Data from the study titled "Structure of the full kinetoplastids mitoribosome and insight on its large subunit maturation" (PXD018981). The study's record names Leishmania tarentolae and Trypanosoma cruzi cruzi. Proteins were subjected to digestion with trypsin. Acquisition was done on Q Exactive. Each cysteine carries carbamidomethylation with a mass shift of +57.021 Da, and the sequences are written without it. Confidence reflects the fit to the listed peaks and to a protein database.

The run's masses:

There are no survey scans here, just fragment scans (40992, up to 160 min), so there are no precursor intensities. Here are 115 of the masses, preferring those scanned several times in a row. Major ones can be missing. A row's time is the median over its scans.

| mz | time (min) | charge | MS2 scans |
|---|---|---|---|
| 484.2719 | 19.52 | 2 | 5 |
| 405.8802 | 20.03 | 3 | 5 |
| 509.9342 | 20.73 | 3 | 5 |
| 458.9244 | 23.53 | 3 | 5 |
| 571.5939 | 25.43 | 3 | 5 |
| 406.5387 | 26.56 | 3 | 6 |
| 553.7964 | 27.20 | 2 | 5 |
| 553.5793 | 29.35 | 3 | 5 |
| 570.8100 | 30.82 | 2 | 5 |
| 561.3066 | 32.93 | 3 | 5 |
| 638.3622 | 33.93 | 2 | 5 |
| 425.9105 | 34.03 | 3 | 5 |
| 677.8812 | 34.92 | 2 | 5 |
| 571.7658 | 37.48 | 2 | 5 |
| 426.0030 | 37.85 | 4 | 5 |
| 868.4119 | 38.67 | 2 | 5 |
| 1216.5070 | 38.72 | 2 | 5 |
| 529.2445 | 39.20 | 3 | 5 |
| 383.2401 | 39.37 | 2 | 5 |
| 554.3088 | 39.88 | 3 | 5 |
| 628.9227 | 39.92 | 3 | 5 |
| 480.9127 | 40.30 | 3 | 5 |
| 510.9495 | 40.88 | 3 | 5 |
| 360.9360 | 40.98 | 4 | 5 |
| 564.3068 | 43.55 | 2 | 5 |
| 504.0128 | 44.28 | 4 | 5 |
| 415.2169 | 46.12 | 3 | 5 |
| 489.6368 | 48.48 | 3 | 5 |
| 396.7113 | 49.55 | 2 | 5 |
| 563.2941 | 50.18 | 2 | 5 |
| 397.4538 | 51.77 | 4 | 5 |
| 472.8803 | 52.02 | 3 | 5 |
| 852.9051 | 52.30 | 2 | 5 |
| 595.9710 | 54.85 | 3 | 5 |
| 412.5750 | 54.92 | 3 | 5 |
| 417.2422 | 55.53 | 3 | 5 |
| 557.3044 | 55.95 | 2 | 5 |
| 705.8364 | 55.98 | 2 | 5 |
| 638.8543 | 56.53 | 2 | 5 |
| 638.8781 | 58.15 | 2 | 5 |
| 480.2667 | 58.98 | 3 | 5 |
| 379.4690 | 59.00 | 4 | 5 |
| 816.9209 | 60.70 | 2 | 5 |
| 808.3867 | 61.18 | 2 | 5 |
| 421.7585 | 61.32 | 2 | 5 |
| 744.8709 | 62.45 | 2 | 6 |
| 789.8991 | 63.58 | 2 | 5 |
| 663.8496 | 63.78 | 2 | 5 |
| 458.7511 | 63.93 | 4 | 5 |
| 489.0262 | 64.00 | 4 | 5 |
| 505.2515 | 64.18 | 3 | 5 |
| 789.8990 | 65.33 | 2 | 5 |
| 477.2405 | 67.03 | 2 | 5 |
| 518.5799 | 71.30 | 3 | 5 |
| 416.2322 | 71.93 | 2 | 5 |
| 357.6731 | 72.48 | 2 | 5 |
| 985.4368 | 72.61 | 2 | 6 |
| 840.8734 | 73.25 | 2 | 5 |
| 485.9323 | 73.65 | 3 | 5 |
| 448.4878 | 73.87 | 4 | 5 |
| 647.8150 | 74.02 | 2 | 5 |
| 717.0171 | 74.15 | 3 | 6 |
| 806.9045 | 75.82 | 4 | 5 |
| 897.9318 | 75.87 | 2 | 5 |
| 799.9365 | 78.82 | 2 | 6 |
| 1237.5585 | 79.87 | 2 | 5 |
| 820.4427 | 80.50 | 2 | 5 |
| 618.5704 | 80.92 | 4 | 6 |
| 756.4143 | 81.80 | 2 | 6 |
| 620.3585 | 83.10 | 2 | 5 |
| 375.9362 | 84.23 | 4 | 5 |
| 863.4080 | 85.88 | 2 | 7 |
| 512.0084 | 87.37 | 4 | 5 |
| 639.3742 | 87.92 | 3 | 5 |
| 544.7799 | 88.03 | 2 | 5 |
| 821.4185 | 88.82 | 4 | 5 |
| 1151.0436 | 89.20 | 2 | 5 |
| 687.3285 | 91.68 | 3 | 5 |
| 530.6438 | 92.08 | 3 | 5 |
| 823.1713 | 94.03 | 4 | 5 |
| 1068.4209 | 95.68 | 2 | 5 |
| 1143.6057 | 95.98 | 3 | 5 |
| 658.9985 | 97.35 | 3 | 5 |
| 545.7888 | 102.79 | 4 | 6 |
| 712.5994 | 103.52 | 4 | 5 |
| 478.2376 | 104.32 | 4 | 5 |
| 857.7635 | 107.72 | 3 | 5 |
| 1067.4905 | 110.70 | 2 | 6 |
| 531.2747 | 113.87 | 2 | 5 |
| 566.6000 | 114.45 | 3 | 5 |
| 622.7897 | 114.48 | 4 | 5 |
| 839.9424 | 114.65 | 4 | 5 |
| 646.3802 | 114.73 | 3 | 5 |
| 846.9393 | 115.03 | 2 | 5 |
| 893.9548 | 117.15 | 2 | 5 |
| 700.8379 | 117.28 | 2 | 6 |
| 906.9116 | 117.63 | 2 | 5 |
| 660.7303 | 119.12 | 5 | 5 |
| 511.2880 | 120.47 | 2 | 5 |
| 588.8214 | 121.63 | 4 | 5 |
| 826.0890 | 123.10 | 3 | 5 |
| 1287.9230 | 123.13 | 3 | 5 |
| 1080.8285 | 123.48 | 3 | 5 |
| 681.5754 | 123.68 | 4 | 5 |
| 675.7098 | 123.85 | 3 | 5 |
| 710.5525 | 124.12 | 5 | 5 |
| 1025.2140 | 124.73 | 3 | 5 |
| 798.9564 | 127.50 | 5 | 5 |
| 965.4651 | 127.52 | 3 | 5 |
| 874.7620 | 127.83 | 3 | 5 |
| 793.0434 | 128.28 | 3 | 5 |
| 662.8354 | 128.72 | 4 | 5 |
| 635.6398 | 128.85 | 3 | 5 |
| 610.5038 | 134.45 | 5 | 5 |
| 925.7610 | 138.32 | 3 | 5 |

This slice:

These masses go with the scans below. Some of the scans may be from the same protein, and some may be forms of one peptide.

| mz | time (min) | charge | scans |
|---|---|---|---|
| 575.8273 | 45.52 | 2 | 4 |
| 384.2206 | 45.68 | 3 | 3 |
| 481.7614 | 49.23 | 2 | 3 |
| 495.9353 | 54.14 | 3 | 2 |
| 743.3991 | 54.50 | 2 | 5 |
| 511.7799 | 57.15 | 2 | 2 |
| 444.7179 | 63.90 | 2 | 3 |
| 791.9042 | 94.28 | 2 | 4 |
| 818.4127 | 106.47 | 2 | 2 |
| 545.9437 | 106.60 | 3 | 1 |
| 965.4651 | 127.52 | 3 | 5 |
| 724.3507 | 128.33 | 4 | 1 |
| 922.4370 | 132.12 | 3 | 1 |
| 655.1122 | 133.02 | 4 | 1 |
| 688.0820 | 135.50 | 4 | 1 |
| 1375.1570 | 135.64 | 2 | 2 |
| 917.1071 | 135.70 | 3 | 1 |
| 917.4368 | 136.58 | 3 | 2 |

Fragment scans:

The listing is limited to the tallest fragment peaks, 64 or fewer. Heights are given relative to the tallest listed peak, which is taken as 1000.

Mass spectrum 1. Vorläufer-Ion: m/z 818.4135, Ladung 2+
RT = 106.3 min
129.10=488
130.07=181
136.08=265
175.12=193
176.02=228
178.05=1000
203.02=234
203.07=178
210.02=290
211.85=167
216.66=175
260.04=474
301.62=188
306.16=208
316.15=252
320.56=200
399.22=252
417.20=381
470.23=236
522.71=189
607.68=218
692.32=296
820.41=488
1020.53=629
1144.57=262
Peptide call: SDLTAQSLKEAWMR - very strong
From: Ribosomal protein S9 (LtaPh_2314400, A0A640KID9)
Fragment matches:
- 175.12: y1
- 306.16: y2
- 692.32: y5
- 820.41: y6
- 1020.53: y8
- 203.07: b2
- 316.15: b3
- 417.20: b4
- 470.23: b5-H2O

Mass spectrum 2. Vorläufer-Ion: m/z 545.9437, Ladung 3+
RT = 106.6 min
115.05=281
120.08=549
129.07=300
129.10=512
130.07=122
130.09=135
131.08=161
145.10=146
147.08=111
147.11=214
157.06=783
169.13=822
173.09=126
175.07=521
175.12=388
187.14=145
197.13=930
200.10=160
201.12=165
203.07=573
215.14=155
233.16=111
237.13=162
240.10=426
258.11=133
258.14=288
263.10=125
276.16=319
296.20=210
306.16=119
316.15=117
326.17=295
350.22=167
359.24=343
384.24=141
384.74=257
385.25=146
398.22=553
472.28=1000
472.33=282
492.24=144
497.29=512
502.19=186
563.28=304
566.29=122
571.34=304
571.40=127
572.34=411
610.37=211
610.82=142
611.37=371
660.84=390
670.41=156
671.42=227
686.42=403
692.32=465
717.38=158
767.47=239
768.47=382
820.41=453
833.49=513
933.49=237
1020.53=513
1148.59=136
Same neutral mass as scan 1, in a different charge state and at about the same time. Shared peaks include scan 1's b2, b3, y1, y2, y5, y6 and y8.
Peptide call: SDLTAQSLKEAWMR - very strong
From: Ribosomal protein S9 (LtaPh_2314400, A0A640KID9)
Fragment matches:
- 175.12: y1
- 306.16: y2
- 492.24: y3
- 563.28: y4
- 692.32: y5
- 820.41: y6
- 933.49: y7
- 1020.53: y8
- 1148.59: y9
- 660.84: y11²⁺
- 717.38: y12²⁺
- 203.07: b2
- 316.15: b3
- 566.29: y9-NH3²⁺
- 175.07: a2
Looks chimeric with: LFHVIPGTPVVPVEK [z=3] - y1 147.11, y2 276.16, b3 398.22, y4 472.28, b4 497.29, y5 571.34, b5 610.37, y6 670.41, y7 767.47

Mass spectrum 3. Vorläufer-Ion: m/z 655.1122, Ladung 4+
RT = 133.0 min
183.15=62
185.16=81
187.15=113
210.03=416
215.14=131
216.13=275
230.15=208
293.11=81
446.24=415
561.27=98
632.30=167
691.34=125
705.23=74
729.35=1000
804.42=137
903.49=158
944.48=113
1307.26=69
Peptide call: KYEAQALVTKVLESLSKPADSPSR - strong
From: Ribosomal protein S9 (LtaPh_2314400, A0A640KID9)
Fragment matches:
- 446.24: y4
- 561.27: y5
- 632.30: y6
- 729.35: y7
- 944.48: y9
- 691.34: b6
- 804.42: b7
- 903.49: b8
- 216.13: SK internal
- 230.15: TK internal
- 293.11: YE internal

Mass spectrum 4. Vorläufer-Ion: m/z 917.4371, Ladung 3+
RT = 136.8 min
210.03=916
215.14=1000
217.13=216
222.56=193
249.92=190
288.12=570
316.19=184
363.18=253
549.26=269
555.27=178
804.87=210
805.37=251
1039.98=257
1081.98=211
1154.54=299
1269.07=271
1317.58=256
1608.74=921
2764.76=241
Peptide call: TITADAVGLDNAPGHYTN(deam)FLEWMGR - moderate
From: Ribosomal protein S9 (LtaPh_2314400, A0A640KID9), if the peptide is right
Fragment matches:
- 363.18: y3
- 549.26: y4
- 1154.54: y9
- 1317.58: y10
- 1608.74: y13
- 804.87: y13²⁺
- 1039.98: y18²⁺
- 215.14: b2
- 316.19: b3
- 555.27: b6-H2O
- 288.12: TAD internal
- 805.37: y13²⁺ iso1

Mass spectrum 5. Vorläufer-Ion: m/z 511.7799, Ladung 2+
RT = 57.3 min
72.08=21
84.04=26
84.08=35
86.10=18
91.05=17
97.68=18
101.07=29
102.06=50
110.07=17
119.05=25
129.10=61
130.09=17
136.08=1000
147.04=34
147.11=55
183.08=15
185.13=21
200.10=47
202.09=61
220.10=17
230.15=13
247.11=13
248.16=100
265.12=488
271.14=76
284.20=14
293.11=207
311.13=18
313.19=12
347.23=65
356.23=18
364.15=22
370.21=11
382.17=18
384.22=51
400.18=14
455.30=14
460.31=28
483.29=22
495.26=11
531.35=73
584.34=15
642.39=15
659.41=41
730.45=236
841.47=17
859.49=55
Peptide call: YEAQALVTK - very strong
From: Ribosomal protein S9 (LtaPh_2314400, A0A640KID9)
Fragment matches:
- 147.11: y1
- 248.16: y2
- 347.23: y3
- 460.31: y4
- 531.35: y5
- 659.41: y6
- 730.45: y7
- 859.49: y8
- 293.11: b2
- 364.15: b3
- 129.10: y1-H2O
- 130.09: y1-NH3
- 230.15: y2-H2O
- 642.39: y6-NH3
- 841.47: y8-H2O
- 265.12: a2
- 185.13: AL internal
- 200.10: AQ internal
- 271.14: AQA internal
- 284.20: ALV internal
- 313.19: QAL internal
- 384.22: AQAL internal
- 400.18: EAQA internal
- 72.08: imm. V
- 84.04: imm. E-H2O
- 84.08: imm. K-NH3
- 86.10: imm. L/I
- 101.07: imm. Q
- 102.06: imm. E
- 136.08: imm. Y

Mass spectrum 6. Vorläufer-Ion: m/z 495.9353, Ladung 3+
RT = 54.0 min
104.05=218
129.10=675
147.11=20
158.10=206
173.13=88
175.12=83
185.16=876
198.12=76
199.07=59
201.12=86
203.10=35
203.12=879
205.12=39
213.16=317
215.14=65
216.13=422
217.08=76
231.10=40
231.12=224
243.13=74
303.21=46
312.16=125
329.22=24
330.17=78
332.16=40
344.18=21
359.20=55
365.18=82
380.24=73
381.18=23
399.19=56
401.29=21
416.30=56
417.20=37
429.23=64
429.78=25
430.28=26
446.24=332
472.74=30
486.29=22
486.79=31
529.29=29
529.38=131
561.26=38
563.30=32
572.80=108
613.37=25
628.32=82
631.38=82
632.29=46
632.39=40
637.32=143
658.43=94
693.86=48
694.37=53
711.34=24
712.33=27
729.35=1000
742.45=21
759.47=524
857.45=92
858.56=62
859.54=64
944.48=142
Compared with scan 3, this peptide measures about 1131.64 Da lighter. The peaks in common include that scan's y4, y5, y7 and y9.
Peptide call: VLESLSKPADSPSR - very strong
From: Ribosomal protein S9 (LtaPh_2314400, A0A640KID9)
Fragment matches:
- 175.12: y1
- 359.20: y3
- 446.24: y4
- 561.26: y5
- 729.35: y7
- 365.18: y7²⁺
- 857.45: y8
- 944.48: y9
- 472.74: y9²⁺
- 529.29: y10²⁺
- 572.80: y11²⁺
- 637.32: y12²⁺
- 693.86: y13²⁺
- 213.16: b2
- 711.34: y7-H2O
- 712.33: y7-NH3
- 628.32: y12-H2O²⁺
- 185.16: a2
- 173.13: SL-CO internal
- 198.12: SK-H2O internal
- 199.07: ES-H2O internal
- 201.12: SL internal
- 215.14: LE-CO internal
- 216.13: SK internal
- 217.08: ES internal
- 243.13: LE internal
- 312.16: LES-H2O internal
- 329.22: LSK internal
- 330.17: LES internal
- 417.20: ESLS internal
- 694.37: y13²⁺ iso1
Looks chimeric with: MVTELIRK [z=2] - y1 147.11, b2 231.12, y2 303.21, b3 332.16, y3 416.30, y4 529.38, y5 658.43, y6 759.47

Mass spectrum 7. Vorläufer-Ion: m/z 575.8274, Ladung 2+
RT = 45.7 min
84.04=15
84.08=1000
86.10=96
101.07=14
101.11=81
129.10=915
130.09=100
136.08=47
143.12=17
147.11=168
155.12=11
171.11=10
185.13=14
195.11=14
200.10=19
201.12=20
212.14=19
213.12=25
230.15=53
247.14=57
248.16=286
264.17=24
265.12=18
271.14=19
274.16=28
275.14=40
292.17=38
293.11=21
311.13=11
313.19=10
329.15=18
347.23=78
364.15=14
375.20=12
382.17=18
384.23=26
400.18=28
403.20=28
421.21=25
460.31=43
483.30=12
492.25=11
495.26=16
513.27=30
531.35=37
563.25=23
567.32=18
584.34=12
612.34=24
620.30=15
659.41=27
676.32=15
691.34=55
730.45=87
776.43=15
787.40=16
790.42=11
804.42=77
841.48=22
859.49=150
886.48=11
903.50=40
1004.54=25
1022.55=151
Against scan 5, this peptide measures about 128.10 Da heavier. Recurring here: scan 5's y1, y2, y3, y4, y5, y6, y7 and y8. Shifted by that mass: that scan's b2 to 421.21 (b3 here), b3 to 492.25 (b4 here).
Peptide call: KYEAQALVTK - very strong
From: Ribosomal protein S9 (LtaPh_2314400, A0A640KID9)
Fragment matches:
- 147.11: y1
- 248.16: y2
- 347.23: y3
- 460.31: y4
- 531.35: y5
- 659.41: y6
- 730.45: y7
- 859.49: y8
- 1022.55: y9
- 292.17: b2
- 421.21: b3
- 492.25: b4
- 620.30: b5
- 691.34: b6
- 804.42: b7
- 903.50: b8
- 1004.54: b9
- 129.10: y1-H2O
- 130.09: y1-NH3
- 230.15: y2-H2O
- 841.48: y8-H2O
- 274.16: b2-H2O
- 275.14: b2-NH3
- 403.20: b3-H2O
- 787.40: b7-NH3
- 101.11: a1
- 264.17: a2
- 776.43: a7
- 567.32: prec-NH3²⁺
- 185.13: AL internal
- 200.10: AQ internal
- 201.12: VT internal
- 265.12: YE-CO internal
- 271.14: AQA internal
- 293.11: YE internal
- 311.13: EAQ-H2O internal
- 313.19: QAL internal
- 329.15: EAQ internal
- 364.15: YEA internal
- 384.23: AQAL internal
- 400.18: EAQA internal
- 84.04: imm. E-H2O
- 84.08: imm. K-NH3
- 86.10: imm. L/I
- 101.07: imm. Q
- 136.08: imm. Y

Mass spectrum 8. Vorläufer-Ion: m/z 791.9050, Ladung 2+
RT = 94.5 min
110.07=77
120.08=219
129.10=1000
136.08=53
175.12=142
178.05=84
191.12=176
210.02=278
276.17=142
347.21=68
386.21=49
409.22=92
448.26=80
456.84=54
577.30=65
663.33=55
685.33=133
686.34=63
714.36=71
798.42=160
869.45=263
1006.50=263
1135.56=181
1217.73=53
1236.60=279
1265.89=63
Peptide call: AFKTEHALFEFSR - very strong
From: Ribosomal protein S9 (LtaPh_2314400, A0A640KID9)
Fragment matches:
- 175.12: y1
- 409.22: y3
- 685.33: y5
- 798.42: y6
- 869.45: y7
- 1006.50: y8
- 1135.56: y9
- 1236.60: y10
- 347.21: b3
- 448.26: b4
- 577.30: b5
- 714.36: b6
- 191.12: a2
- 276.17: FK internal
- 110.07: imm. H
- 120.08: imm. F

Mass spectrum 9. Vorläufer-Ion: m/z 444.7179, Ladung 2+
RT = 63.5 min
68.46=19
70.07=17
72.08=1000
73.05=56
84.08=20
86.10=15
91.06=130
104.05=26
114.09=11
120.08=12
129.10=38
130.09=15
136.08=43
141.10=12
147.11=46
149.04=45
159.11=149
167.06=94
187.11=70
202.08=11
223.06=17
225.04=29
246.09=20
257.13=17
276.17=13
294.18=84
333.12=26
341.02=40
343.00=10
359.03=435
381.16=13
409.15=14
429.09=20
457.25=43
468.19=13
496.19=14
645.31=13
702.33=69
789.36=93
Peptide call: VSGGMYFK - very strong
From: Ribosomal protein S9 (LtaPh_2314400, A0A640KID9)
Fragment matches:
- 147.11: y1
- 294.18: y2
- 457.25: y3
- 645.31: y5
- 702.33: y6
- 789.36: y7
- 187.11: b2
- 129.10: y1-H2O
- 130.09: y1-NH3
- 276.17: y2-H2O
- 159.11: a2
- 202.08: SGG internal
- 246.09: GGM internal
- 333.12: SGGM internal
- 409.15: GGMY internal
- 72.08: imm. V
- 84.08: imm. K-NH3
- 104.05: imm. M
- 120.08: imm. F
- 136.08: imm. Y

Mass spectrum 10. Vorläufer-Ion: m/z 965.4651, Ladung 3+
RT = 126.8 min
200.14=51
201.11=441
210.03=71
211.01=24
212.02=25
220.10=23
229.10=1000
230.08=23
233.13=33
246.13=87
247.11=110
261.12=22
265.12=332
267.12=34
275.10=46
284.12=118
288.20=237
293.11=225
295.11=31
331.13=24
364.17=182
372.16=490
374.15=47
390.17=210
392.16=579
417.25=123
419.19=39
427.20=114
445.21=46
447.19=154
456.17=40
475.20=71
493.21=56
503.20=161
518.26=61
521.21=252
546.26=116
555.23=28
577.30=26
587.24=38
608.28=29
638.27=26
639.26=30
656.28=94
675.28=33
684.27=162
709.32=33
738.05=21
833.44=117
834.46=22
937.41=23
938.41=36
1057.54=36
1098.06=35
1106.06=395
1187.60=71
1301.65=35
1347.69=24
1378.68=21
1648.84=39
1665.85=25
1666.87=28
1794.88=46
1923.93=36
Peptide call: EYPMYPGEYVPAGHNTLSSLRDELR - strong
From: Ribosomal protein S9 (LtaPh_2314400, A0A640KID9)
Fragment matches:
- 288.20: y2
- 417.25: y3
- 1665.85: y15
- 833.44: y15²⁺
- 1057.54: y19²⁺
- 1106.06: y20²⁺
- 1187.60: y21²⁺
- 1301.65: y23²⁺
- 293.11: b2
- 390.17: b3
- 521.21: b4
- 684.27: b5
- 1648.84: y15-NH3
- 275.10: b2-H2O
- 372.16: b3-H2O
- 503.20: b4-H2O
- 265.12: a2
- 493.21: a4
- 656.28: a5
- 201.11: PM-CO internal
- 229.10: PM internal
- 233.13: YP-CO internal
- 261.12: YP internal
- 267.12: MY-CO internal
- 284.12: PGE internal
- 295.11: MY internal
- 392.16: YPM internal
- 447.19: YPGE internal
- 546.26: PGEYV internal
- 555.23: YPMY internal
- 675.28: PMYPGE internal
- 1666.87: y15 iso1

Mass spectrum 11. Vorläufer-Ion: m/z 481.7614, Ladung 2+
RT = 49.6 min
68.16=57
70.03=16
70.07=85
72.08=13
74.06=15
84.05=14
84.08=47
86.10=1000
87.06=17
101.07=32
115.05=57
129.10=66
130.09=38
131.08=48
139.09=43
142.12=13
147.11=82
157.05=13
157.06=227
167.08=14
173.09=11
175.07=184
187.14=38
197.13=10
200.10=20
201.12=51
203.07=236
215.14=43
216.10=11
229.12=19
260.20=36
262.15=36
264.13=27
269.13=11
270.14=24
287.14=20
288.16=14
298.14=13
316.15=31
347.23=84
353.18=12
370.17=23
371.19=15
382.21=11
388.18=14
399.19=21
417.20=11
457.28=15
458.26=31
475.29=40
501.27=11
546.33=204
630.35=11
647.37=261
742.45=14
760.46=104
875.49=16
Relative to scan 2, the neutral mass is about 673.30 Da lighter. Shared peaks include scan 2's b2 and b3. Moved by the same mass: scan 2's y6 to 147.11 (y1 here), y7 to 260.20 (y2 here), y8 to 347.23 (y3 here), y9 to 475.29 (y4 here).
Peptide call: SDLTAQSLK - very strong
From: Ribosomal protein S9 (LtaPh_2314400, A0A640KID9)
Fragment matches:
- 147.11: y1
- 260.20: y2
- 347.23: y3
- 475.29: y4
- 546.33: y5
- 647.37: y6
- 760.46: y7
- 875.49: y8
- 203.07: b2
- 316.15: b3
- 417.20: b4
- 129.10: y1-H2O
- 130.09: y1-NH3
- 457.28: y4-H2O
- 458.26: y4-NH3
- 630.35: y6-NH3
- 742.45: y7-H2O
- 298.14: b3-H2O
- 399.19: b4-H2O
- 175.07: a2
- 288.16: a3
- 173.09: TA internal
- 187.14: LT-CO internal
- 197.13: LT-H2O internal
- 200.10: AQ internal
- 201.12: SL internal
- 215.14: LT internal
- 216.10: QS internal
- 229.12: DL internal
- 269.13: AQS-H2O internal
- 287.14: AQS internal
- 388.18: TAQS internal
- 74.06: imm. T
- 84.05: imm. Q-NH3
- 84.08: imm. K-NH3
- 86.10: imm. L/I
- 101.07: imm. Q

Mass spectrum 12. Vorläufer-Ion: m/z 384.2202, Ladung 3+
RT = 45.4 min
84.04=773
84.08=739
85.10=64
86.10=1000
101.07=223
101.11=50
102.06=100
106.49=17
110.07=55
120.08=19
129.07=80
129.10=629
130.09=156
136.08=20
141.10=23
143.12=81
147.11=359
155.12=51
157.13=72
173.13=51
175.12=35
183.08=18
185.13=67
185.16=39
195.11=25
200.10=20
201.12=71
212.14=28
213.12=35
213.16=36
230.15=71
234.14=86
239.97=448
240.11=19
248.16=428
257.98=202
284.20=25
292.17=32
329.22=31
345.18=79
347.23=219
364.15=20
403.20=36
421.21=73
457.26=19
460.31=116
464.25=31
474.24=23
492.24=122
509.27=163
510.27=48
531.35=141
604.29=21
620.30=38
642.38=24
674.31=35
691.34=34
The same neutral mass as scan 7, at another charge and at about the same time. Recurring here: that scan's b4, b5, b6, y1, y2, y3, y4 and y5.
Peptide call: KYEAQALVTK - very strong
From: Ribosomal protein S9 (LtaPh_2314400, A0A640KID9)
Fragment matches:
- 147.11: y1
- 248.16: y2
- 347.23: y3
- 460.31: y4
- 531.35: y5
- 292.17: b2
- 421.21: b3
- 492.24: b4
- 620.30: b5
- 691.34: b6
- 129.10: y1-H2O
- 130.09: y1-NH3
- 230.15: y2-H2O
- 329.22: y3-H2O
- 642.38: y6-NH3
- 403.20: b3-H2O
- 474.24: b4-H2O
- 674.31: b6-NH3
- 101.11: a1
- 464.25: a4
- 284.20: ALV internal
- 364.15: YEA internal
- 84.04: imm. E-H2O
- 84.08: imm. K-NH3
- 86.10: imm. L/I
- 101.07: imm. Q
- 102.06: imm. E
- 136.08: imm. Y

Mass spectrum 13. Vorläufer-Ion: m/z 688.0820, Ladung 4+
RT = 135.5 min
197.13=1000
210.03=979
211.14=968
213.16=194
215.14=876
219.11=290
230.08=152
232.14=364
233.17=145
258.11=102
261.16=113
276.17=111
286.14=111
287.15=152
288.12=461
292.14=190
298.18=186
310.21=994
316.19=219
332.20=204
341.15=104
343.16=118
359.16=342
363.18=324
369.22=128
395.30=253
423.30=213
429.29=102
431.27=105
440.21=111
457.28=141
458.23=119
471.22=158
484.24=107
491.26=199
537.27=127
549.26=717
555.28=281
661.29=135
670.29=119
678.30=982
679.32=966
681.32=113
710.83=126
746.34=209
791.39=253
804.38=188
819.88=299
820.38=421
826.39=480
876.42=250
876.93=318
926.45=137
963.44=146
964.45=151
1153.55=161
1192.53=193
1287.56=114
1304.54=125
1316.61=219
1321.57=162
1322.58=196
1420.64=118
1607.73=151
Peptide call: TITADAVGLDNAPGHYTNFLEWMGR - strong
From: Ribosomal protein S9 (LtaPh_2314400, A0A640KID9)
Fragment matches:
- 232.14: y2
- 363.18: y3
- 549.26: y4
- 678.30: y5
- 791.39: y6
- 1153.55: y9
- 1316.61: y10
- 1607.73: y13
- 804.38: y13²⁺
- 215.14: b2
- 316.19: b3
- 197.13: b2-H2O
- 298.18: b3-H2O
- 369.22: b4-H2O
- 484.24: b5-H2O
- 555.28: b6-H2O
- 258.11: ADA internal
- 286.14: DAV internal
- 288.12: TAD internal
- 292.14: PGH internal
- 359.16: TADA internal
- 670.29: PGHYTN internal
Looks chimeric with: LPVIFAVENNHFGMGTSAR [z=3] - b2 211.14, b3 310.21, b4 423.30, y5 491.26, y7 679.32, y8 826.39, y9 963.44

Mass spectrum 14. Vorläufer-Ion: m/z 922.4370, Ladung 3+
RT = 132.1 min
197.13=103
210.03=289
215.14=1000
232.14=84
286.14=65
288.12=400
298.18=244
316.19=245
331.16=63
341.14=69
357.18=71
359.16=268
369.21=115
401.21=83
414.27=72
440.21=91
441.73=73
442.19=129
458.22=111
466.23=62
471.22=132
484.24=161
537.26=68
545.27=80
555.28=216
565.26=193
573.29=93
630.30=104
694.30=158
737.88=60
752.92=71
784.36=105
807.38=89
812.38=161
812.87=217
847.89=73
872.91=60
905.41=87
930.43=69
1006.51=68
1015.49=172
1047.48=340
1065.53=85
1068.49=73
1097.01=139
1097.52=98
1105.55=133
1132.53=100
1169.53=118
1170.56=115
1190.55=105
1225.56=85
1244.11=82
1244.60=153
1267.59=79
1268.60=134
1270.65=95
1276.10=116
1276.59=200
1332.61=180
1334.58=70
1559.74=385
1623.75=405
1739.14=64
Against scan 13, the neutral mass is about 15.99 Da heavier. Shared peaks include scan 13's b2, b3 and y2. Shifted by that mass: that scan's y4 to 565.26, y5 to 694.30, y6 to 807.38, y9 to 1169.53, y10 to 1332.61.
Peptide call: TITADAVGLDNAPGHYTNFLEWM(ox)GR - very strong
From: Ribosomal protein S9 (LtaPh_2314400, A0A640KID9)
Fragment matches:
- 232.14: y2
- 565.26: y4
- 694.30: y5
- 807.38: y6
- 1068.49: y8
- 1169.53: y9
- 1332.61: y10
- 1623.75: y13
- 812.38: y13²⁺
- 847.89: y14²⁺
- 1047.48: y18²⁺
- 1097.01: y19²⁺
- 1132.53: y20²⁺
- 1225.56: y22²⁺
- 1276.10: y23²⁺
- 215.14: b2
- 316.19: b3
- 573.29: b6
- 1267.59: b23²⁺
- 630.30: y5-CH4SO
- 1105.55: y9-CH4SO
- 1268.60: y10-CH4SO
- 1559.74: y13-CH4SO
- 1015.49: y18-CH4SO²⁺
- 197.13: b2-H2O
- 298.18: b3-H2O
- 369.21: b4-H2O
- 484.24: b5-H2O
- 555.28: b6-H2O
- 286.14: DAV internal
- 288.12: TAD internal
- 357.18: ADAV internal
- 359.16: TADA internal
- 401.21: ITAD internal
- 1276.59: y23²⁺ iso1

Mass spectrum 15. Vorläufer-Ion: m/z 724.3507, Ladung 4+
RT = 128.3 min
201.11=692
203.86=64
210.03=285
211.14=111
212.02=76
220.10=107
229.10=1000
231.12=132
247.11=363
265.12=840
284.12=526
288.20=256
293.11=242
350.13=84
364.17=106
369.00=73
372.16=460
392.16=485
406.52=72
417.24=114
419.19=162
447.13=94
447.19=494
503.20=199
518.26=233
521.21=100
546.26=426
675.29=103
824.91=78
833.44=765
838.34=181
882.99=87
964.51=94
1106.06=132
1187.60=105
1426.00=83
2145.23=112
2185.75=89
Same neutral mass as scan 10, in a different charge state, but 2 min later. Recurring here: scan 10's b2, b4, y2, y3, y15²⁺, y20²⁺ and y21²⁺.
Peptide call: EYPMYPGEYVPAGHNTLSSLRDELR - strong
From: Ribosomal protein S9 (LtaPh_2314400, A0A640KID9)
Fragment matches:
- 288.20: y2
- 417.24: y3
- 833.44: y15²⁺
- 964.51: y17²⁺
- 1106.06: y20²⁺
- 1187.60: y21²⁺
- 293.11: b2
- 521.21: b4
- 838.34: b7
- 372.16: b3-H2O
- 503.20: b4-H2O
- 265.12: a2
- 284.12: PGE internal
- 350.13: GEY internal
- 447.19: YPGE internal
- 546.26: PGEYV internal

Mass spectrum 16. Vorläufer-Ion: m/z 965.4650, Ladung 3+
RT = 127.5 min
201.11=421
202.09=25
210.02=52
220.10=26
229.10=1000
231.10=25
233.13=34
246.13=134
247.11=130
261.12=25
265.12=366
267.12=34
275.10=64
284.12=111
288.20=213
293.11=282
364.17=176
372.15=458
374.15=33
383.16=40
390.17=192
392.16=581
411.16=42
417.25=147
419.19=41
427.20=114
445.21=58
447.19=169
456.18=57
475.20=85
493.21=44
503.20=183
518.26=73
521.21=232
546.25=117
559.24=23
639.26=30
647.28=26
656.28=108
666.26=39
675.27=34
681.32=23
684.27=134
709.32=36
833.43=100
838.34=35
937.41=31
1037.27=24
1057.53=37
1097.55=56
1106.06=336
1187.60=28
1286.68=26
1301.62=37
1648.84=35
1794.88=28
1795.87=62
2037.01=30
The same precursor as scan 10. The peaks in common include that scan's b4, b5, y2, y3, y15²⁺, y19²⁺, y20²⁺ and y21²⁺.
Peptide call: EYPMYPGEYVPAGHNTLSSLRDELR - strong
From: Ribosomal protein S9 (LtaPh_2314400, A0A640KID9)
Fragment matches:
- 288.20: y2
- 417.25: y3
- 833.43: y15²⁺
- 1057.53: y19²⁺
- 1106.06: y20²⁺
- 1187.60: y21²⁺
- 293.11: b2
- 390.17: b3
- 521.21: b4
- 684.27: b5
- 838.34: b7
- 1648.84: y15-NH3
- 1097.55: y20-NH3²⁺
- 275.10: b2-H2O
- 372.15: b3-H2O
- 503.20: b4-H2O
- 666.26: b5-H2O
- 265.12: a2
- 493.21: a4
- 656.28: a5
- 201.11: PM-CO internal
- 229.10: PM internal
- 233.13: YP-CO internal
- 261.12: YP internal
- 284.12: PGE internal
- 392.16: YPM internal
- 447.19: YPGE internal
- 546.25: PGEYV internal

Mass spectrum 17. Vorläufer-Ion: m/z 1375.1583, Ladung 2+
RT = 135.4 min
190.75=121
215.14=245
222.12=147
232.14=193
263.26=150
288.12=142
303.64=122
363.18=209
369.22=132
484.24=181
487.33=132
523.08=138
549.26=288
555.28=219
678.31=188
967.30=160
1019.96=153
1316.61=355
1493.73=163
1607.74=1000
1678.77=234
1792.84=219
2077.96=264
Same neutral mass as scan 13, at another charge and at about the same time. The peaks in common include scan 13's b2, y2, y3, y4, y5, y10 and y13.
Peptide call: TITADAVGLDNAPGHYTNFLEWMGR - strong
From: Ribosomal protein S9 (LtaPh_2314400, A0A640KID9)
Fragment matches:
- 232.14: y2
- 363.18: y3
- 549.26: y4
- 678.31: y5
- 1316.61: y10
- 1607.74: y13
- 1678.77: y14
- 1792.84: y15
- 2077.96: y18
- 215.14: b2
- 369.22: b4-H2O
- 484.24: b5-H2O
- 555.28: b6-H2O
- 288.12: TAD internal

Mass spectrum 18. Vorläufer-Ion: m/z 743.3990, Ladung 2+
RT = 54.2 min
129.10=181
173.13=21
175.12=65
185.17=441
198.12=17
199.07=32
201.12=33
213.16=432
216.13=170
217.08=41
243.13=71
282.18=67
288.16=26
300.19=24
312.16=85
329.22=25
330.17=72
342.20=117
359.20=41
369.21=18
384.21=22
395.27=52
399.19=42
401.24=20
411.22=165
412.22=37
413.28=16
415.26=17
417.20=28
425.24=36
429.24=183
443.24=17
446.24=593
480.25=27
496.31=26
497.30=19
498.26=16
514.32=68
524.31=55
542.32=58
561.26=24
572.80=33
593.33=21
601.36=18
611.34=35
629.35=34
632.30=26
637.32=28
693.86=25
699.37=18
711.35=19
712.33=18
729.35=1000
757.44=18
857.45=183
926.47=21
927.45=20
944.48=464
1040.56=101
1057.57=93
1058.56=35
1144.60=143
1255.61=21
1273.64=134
Same neutral mass as scan 6, in a different charge state and at about the same time. The peaks in common include that scan's y4, y5, y7, y8, y9, y11²⁺, y12²⁺ and y13²⁺.
Peptide call: VLESLSKPADSPSR - very strong
From: Ribosomal protein S9 (LtaPh_2314400, A0A640KID9)
Fragment matches:
- 175.12: y1
- 359.20: y3
- 446.24: y4
- 561.26: y5
- 632.30: y6
- 729.35: y7
- 857.45: y8
- 944.48: y9
- 1057.57: y10
- 1144.60: y11
- 572.80: y11²⁺
- 1273.64: y12
- 637.32: y12²⁺
- 693.86: y13²⁺
- 213.16: b2
- 342.20: b3
- 429.24: b4
- 542.32: b5
- 629.35: b6
- 757.44: b7
- 1040.56: b10
- 711.35: y7-H2O
- 712.33: y7-NH3
- 926.47: y9-H2O
- 927.45: y9-NH3
- 411.22: b4-H2O
- 524.31: b5-H2O
- 611.34: b6-H2O
- 185.17: a2
- 401.24: a4
- 514.32: a5
- 601.36: a6
- 173.13: SL-CO internal
- 198.12: SK-H2O internal
- 199.07: ES-H2O internal
- 201.12: SL internal
- 216.13: SK internal
- 217.08: ES internal
- 243.13: LE internal
- 288.16: SLS internal
- 312.16: LES-H2O internal
- 329.22: LSK internal
- 330.17: LES internal
- 412.22: KPAD internal
- 417.20: ESLS internal

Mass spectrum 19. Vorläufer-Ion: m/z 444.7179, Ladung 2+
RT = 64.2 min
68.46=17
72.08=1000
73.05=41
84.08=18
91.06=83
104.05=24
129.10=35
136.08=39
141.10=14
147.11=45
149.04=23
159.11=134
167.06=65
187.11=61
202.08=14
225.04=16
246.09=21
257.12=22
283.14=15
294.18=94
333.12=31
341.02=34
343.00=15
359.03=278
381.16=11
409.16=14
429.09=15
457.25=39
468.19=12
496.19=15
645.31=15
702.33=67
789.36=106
Same precursor as scan 9. Shared peaks include scan 9's b2, y1, y2, y3, y5, y6 and y7.
Peptide call: VSGGMYFK - very strong
From: Ribosomal protein S9 (LtaPh_2314400, A0A640KID9)
Fragment matches:
- 147.11: y1
- 294.18: y2
- 457.25: y3
- 645.31: y5
- 702.33: y6
- 789.36: y7
- 187.11: b2
- 129.10: y1-H2O
- 283.14: b4-H2O
- 159.11: a2
- 202.08: SGG internal
- 246.09: GGM internal
- 333.12: SGGM internal
- 409.16: GGMY internal
- 72.08: imm. V
- 84.08: imm. K-NH3
- 104.05: imm. M
- 136.08: imm. Y

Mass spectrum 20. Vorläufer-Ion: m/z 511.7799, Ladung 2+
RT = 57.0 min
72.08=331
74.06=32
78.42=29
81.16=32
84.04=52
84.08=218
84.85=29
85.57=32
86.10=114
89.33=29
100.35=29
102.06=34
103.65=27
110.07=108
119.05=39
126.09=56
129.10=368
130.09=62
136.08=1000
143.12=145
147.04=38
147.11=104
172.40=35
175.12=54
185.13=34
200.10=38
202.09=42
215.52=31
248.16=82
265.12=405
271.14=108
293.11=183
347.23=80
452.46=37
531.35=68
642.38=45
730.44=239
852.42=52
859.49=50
Same precursor as scan 5 and at about the same time. Shared peaks include scan 5's b2, y1, y2, y3, y5, y7 and y8.
Peptide call: YEAQALVTK - very strong
From: Ribosomal protein S9 (LtaPh_2314400, A0A640KID9)
Fragment matches:
- 147.11: y1
- 248.16: y2
- 347.23: y3
- 531.35: y5
- 730.44: y7
- 859.49: y8
- 293.11: b2
- 129.10: y1-H2O
- 130.09: y1-NH3
- 642.38: y6-NH3
- 265.12: a2
- 185.13: AL internal
- 200.10: AQ internal
- 271.14: AQA internal
- 72.08: imm. V
- 74.06: imm. T
- 84.04: imm. E-H2O
- 84.08: imm. K-NH3
- 86.10: imm. L/I
- 102.06: imm. E
- 136.08: imm. Y

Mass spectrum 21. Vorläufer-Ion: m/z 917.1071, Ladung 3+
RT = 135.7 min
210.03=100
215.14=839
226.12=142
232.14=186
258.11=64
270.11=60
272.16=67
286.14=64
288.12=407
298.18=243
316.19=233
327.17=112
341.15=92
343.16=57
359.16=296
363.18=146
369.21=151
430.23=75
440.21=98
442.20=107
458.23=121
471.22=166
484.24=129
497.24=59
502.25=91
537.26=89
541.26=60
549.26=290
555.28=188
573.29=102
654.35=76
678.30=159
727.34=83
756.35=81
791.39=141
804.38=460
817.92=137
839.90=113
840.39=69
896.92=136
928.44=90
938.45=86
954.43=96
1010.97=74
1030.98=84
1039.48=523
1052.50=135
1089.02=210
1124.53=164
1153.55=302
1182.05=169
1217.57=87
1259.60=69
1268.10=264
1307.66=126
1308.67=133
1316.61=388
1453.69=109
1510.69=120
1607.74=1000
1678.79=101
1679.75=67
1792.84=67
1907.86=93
The same neutral mass as scan 13, at another charge and at about the same time. Recurring here: that scan's y3, y4, y5, y6, y9, y10, y13 and y13²⁺.
Peptide call: TITADAVGLDNAPGHYTNFLEWMGR - very strong
From: Ribosomal protein S9 (LtaPh_2314400, A0A640KID9)
Fragment matches:
- 232.14: y2
- 363.18: y3
- 549.26: y4
- 678.30: y5
- 791.39: y6
- 938.45: y7
- 1052.50: y8
- 1153.55: y9
- 1316.61: y10
- 1453.69: y11
- 727.34: y11²⁺
- 1510.69: y12
- 1607.74: y13
- 804.38: y13²⁺
- 1678.79: y14
- 839.90: y14²⁺
- 1792.84: y15
- 896.92: y15²⁺
- 1907.86: y16
- 954.43: y16²⁺
- 1010.97: y17²⁺
- 1039.48: y18²⁺
- 1089.02: y19²⁺
- 1124.53: y20²⁺
- 1182.05: y21²⁺
- 1217.57: y22²⁺
- 1268.10: y23²⁺
- 215.14: b2
- 316.19: b3
- 502.25: b5
- 573.29: b6
- 1259.60: b23²⁺
- 1030.98: y18-NH3²⁺
- 298.18: b3-H2O
- 369.21: b4-H2O
- 484.24: b5-H2O
- 555.28: b6-H2O
- 654.35: b7-H2O
- 226.12: APG internal
- 258.11: ADA internal
- 270.11: TAD-H2O internal
- 286.14: DAV internal
- 288.12: TAD internal
- 343.16: LDN internal
- 359.16: TADA internal

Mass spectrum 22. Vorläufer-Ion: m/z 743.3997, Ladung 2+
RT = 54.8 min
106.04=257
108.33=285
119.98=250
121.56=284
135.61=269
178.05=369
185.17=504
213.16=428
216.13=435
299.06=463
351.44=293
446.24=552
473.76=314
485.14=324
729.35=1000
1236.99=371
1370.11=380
Same neutral mass as scan 6, in a different charge state. The peaks in common include that scan's b2, y4 and y7.
Peptide call: VLESLSKPADSPSR - weak
From: Ribosomal protein S9 (LtaPh_2314400, A0A640KID9), if the peptide is right
Fragment matches:
- 446.24: y4
- 729.35: y7
- 213.16: b2
- 185.17: a2

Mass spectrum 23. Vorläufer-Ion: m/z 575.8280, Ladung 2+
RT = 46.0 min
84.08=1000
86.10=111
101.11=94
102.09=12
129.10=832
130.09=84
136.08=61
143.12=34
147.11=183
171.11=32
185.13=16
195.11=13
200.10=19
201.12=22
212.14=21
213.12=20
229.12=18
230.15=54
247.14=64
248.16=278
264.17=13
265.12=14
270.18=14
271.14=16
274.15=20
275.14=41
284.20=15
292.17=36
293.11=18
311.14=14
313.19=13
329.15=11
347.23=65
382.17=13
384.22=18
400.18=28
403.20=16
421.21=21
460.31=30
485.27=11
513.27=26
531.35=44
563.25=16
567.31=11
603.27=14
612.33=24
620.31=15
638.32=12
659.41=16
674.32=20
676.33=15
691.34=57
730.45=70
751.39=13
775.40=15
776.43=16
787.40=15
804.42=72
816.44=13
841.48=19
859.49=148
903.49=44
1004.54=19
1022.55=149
The same precursor as scan 7 and at about the same time. Recurring here: that scan's y2, y3, y4, y5, y6, y7, y8 and y9.
Peptide call: KYEAQALVTK - very strong
From: Ribosomal protein S9 (LtaPh_2314400, A0A640KID9)
Fragment matches:
- 147.11: y1
- 248.16: y2
- 347.23: y3
- 460.31: y4
- 531.35: y5
- 659.41: y6
- 730.45: y7
- 859.49: y8
- 1022.55: y9
- 292.17: b2
- 421.21: b3
- 620.31: b5
- 691.34: b6
- 804.42: b7
- 903.49: b8
- 1004.54: b9
- 129.10: y1-H2O
- 130.09: y1-NH3
- 230.15: y2-H2O
- 841.48: y8-H2O
- 274.15: b2-H2O
- 275.14: b2-NH3
- 403.20: b3-H2O
- 603.27: b5-NH3
- 674.32: b6-NH3
- 787.40: b7-NH3
- 101.11: a1
- 264.17: a2
- 776.43: a7
- 567.31: prec-NH3²⁺
- 185.13: AL internal
- 200.10: AQ internal
- 201.12: VT internal
- 265.12: YE-CO internal
- 271.14: AQA internal
- 284.20: ALV internal
- 293.11: YE internal
- 311.14: EAQ-H2O internal
- 313.19: QAL internal
- 329.15: EAQ internal
- 384.22: AQAL internal
- 400.18: EAQA internal
- 84.08: imm. K-NH3
- 86.10: imm. L/I
- 136.08: imm. Y

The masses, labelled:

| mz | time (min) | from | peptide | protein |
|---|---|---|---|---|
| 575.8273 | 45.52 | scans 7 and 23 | KYEAQALVTK | Ribosomal protein S9 (A0A640KID9) |
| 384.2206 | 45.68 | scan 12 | KYEAQALVTK | Ribosomal protein S9 (A0A640KID9) |
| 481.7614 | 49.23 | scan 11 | SDLTAQSLK | Ribosomal protein S9 (A0A640KID9) |
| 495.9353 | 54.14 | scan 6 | VLESLSKPADSPSR | Ribosomal protein S9 (A0A640KID9) |
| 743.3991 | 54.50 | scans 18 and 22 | VLESLSKPADSPSR | Ribosomal protein S9 (A0A640KID9) |
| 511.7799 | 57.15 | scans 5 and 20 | YEAQALVTK | Ribosomal protein S9 (A0A640KID9) |
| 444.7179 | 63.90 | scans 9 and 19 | VSGGMYFK | Ribosomal protein S9 (A0A640KID9) |
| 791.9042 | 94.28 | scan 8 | AFKTEHALFEFSR | Ribosomal protein S9 (A0A640KID9) |
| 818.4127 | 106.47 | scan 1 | SDLTAQSLKEAWMR | Ribosomal protein S9 (A0A640KID9) |
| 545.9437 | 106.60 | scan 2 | SDLTAQSLKEAWMR | Ribosomal protein S9 (A0A640KID9) |
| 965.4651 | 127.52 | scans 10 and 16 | EYPMYPGEYVPAGHNTLSSLRDELR | Ribosomal protein S9 (A0A640KID9) |
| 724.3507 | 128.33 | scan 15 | EYPMYPGEYVPAGHNTLSSLRDELR | Ribosomal protein S9 (A0A640KID9) |
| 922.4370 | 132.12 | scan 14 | TITADAVGLDNAPGHYTNFLEWM(ox)GR | Ribosomal protein S9 (A0A640KID9) |
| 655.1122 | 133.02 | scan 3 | KYEAQALVTKVLESLSKPADSPSR | Ribosomal protein S9 (A0A640KID9) |
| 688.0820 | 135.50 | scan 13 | TITADAVGLDNAPGHYTNFLEWMGR | Ribosomal protein S9 (A0A640KID9) |
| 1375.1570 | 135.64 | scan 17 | TITADAVGLDNAPGHYTNFLEWMGR | Ribosomal protein S9 (A0A640KID9) |
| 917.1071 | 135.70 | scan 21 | TITADAVGLDNAPGHYTNFLEWMGR | Ribosomal protein S9 (A0A640KID9) |
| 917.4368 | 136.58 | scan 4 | TITADAVGLDNAPGHYTN(deam)FLEWMGR (uncertain) | Ribosomal protein S9 (A0A640KID9), if the peptide is right |

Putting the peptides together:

- Scans 1, 2, 3, 5, 6, 7, 8, 9, 10, 11, 12, 13, 14, 15, 16, 17, 18, 19, 20, 21 and 23: 10 peptides of Ribosomal protein S9 (LtaPh_2314400, A0A640KID9). These scans cover residues 88-134, 164-187, 192-216 and 222-234 of its 441 residues. Scans 4 and 22 may belong here too.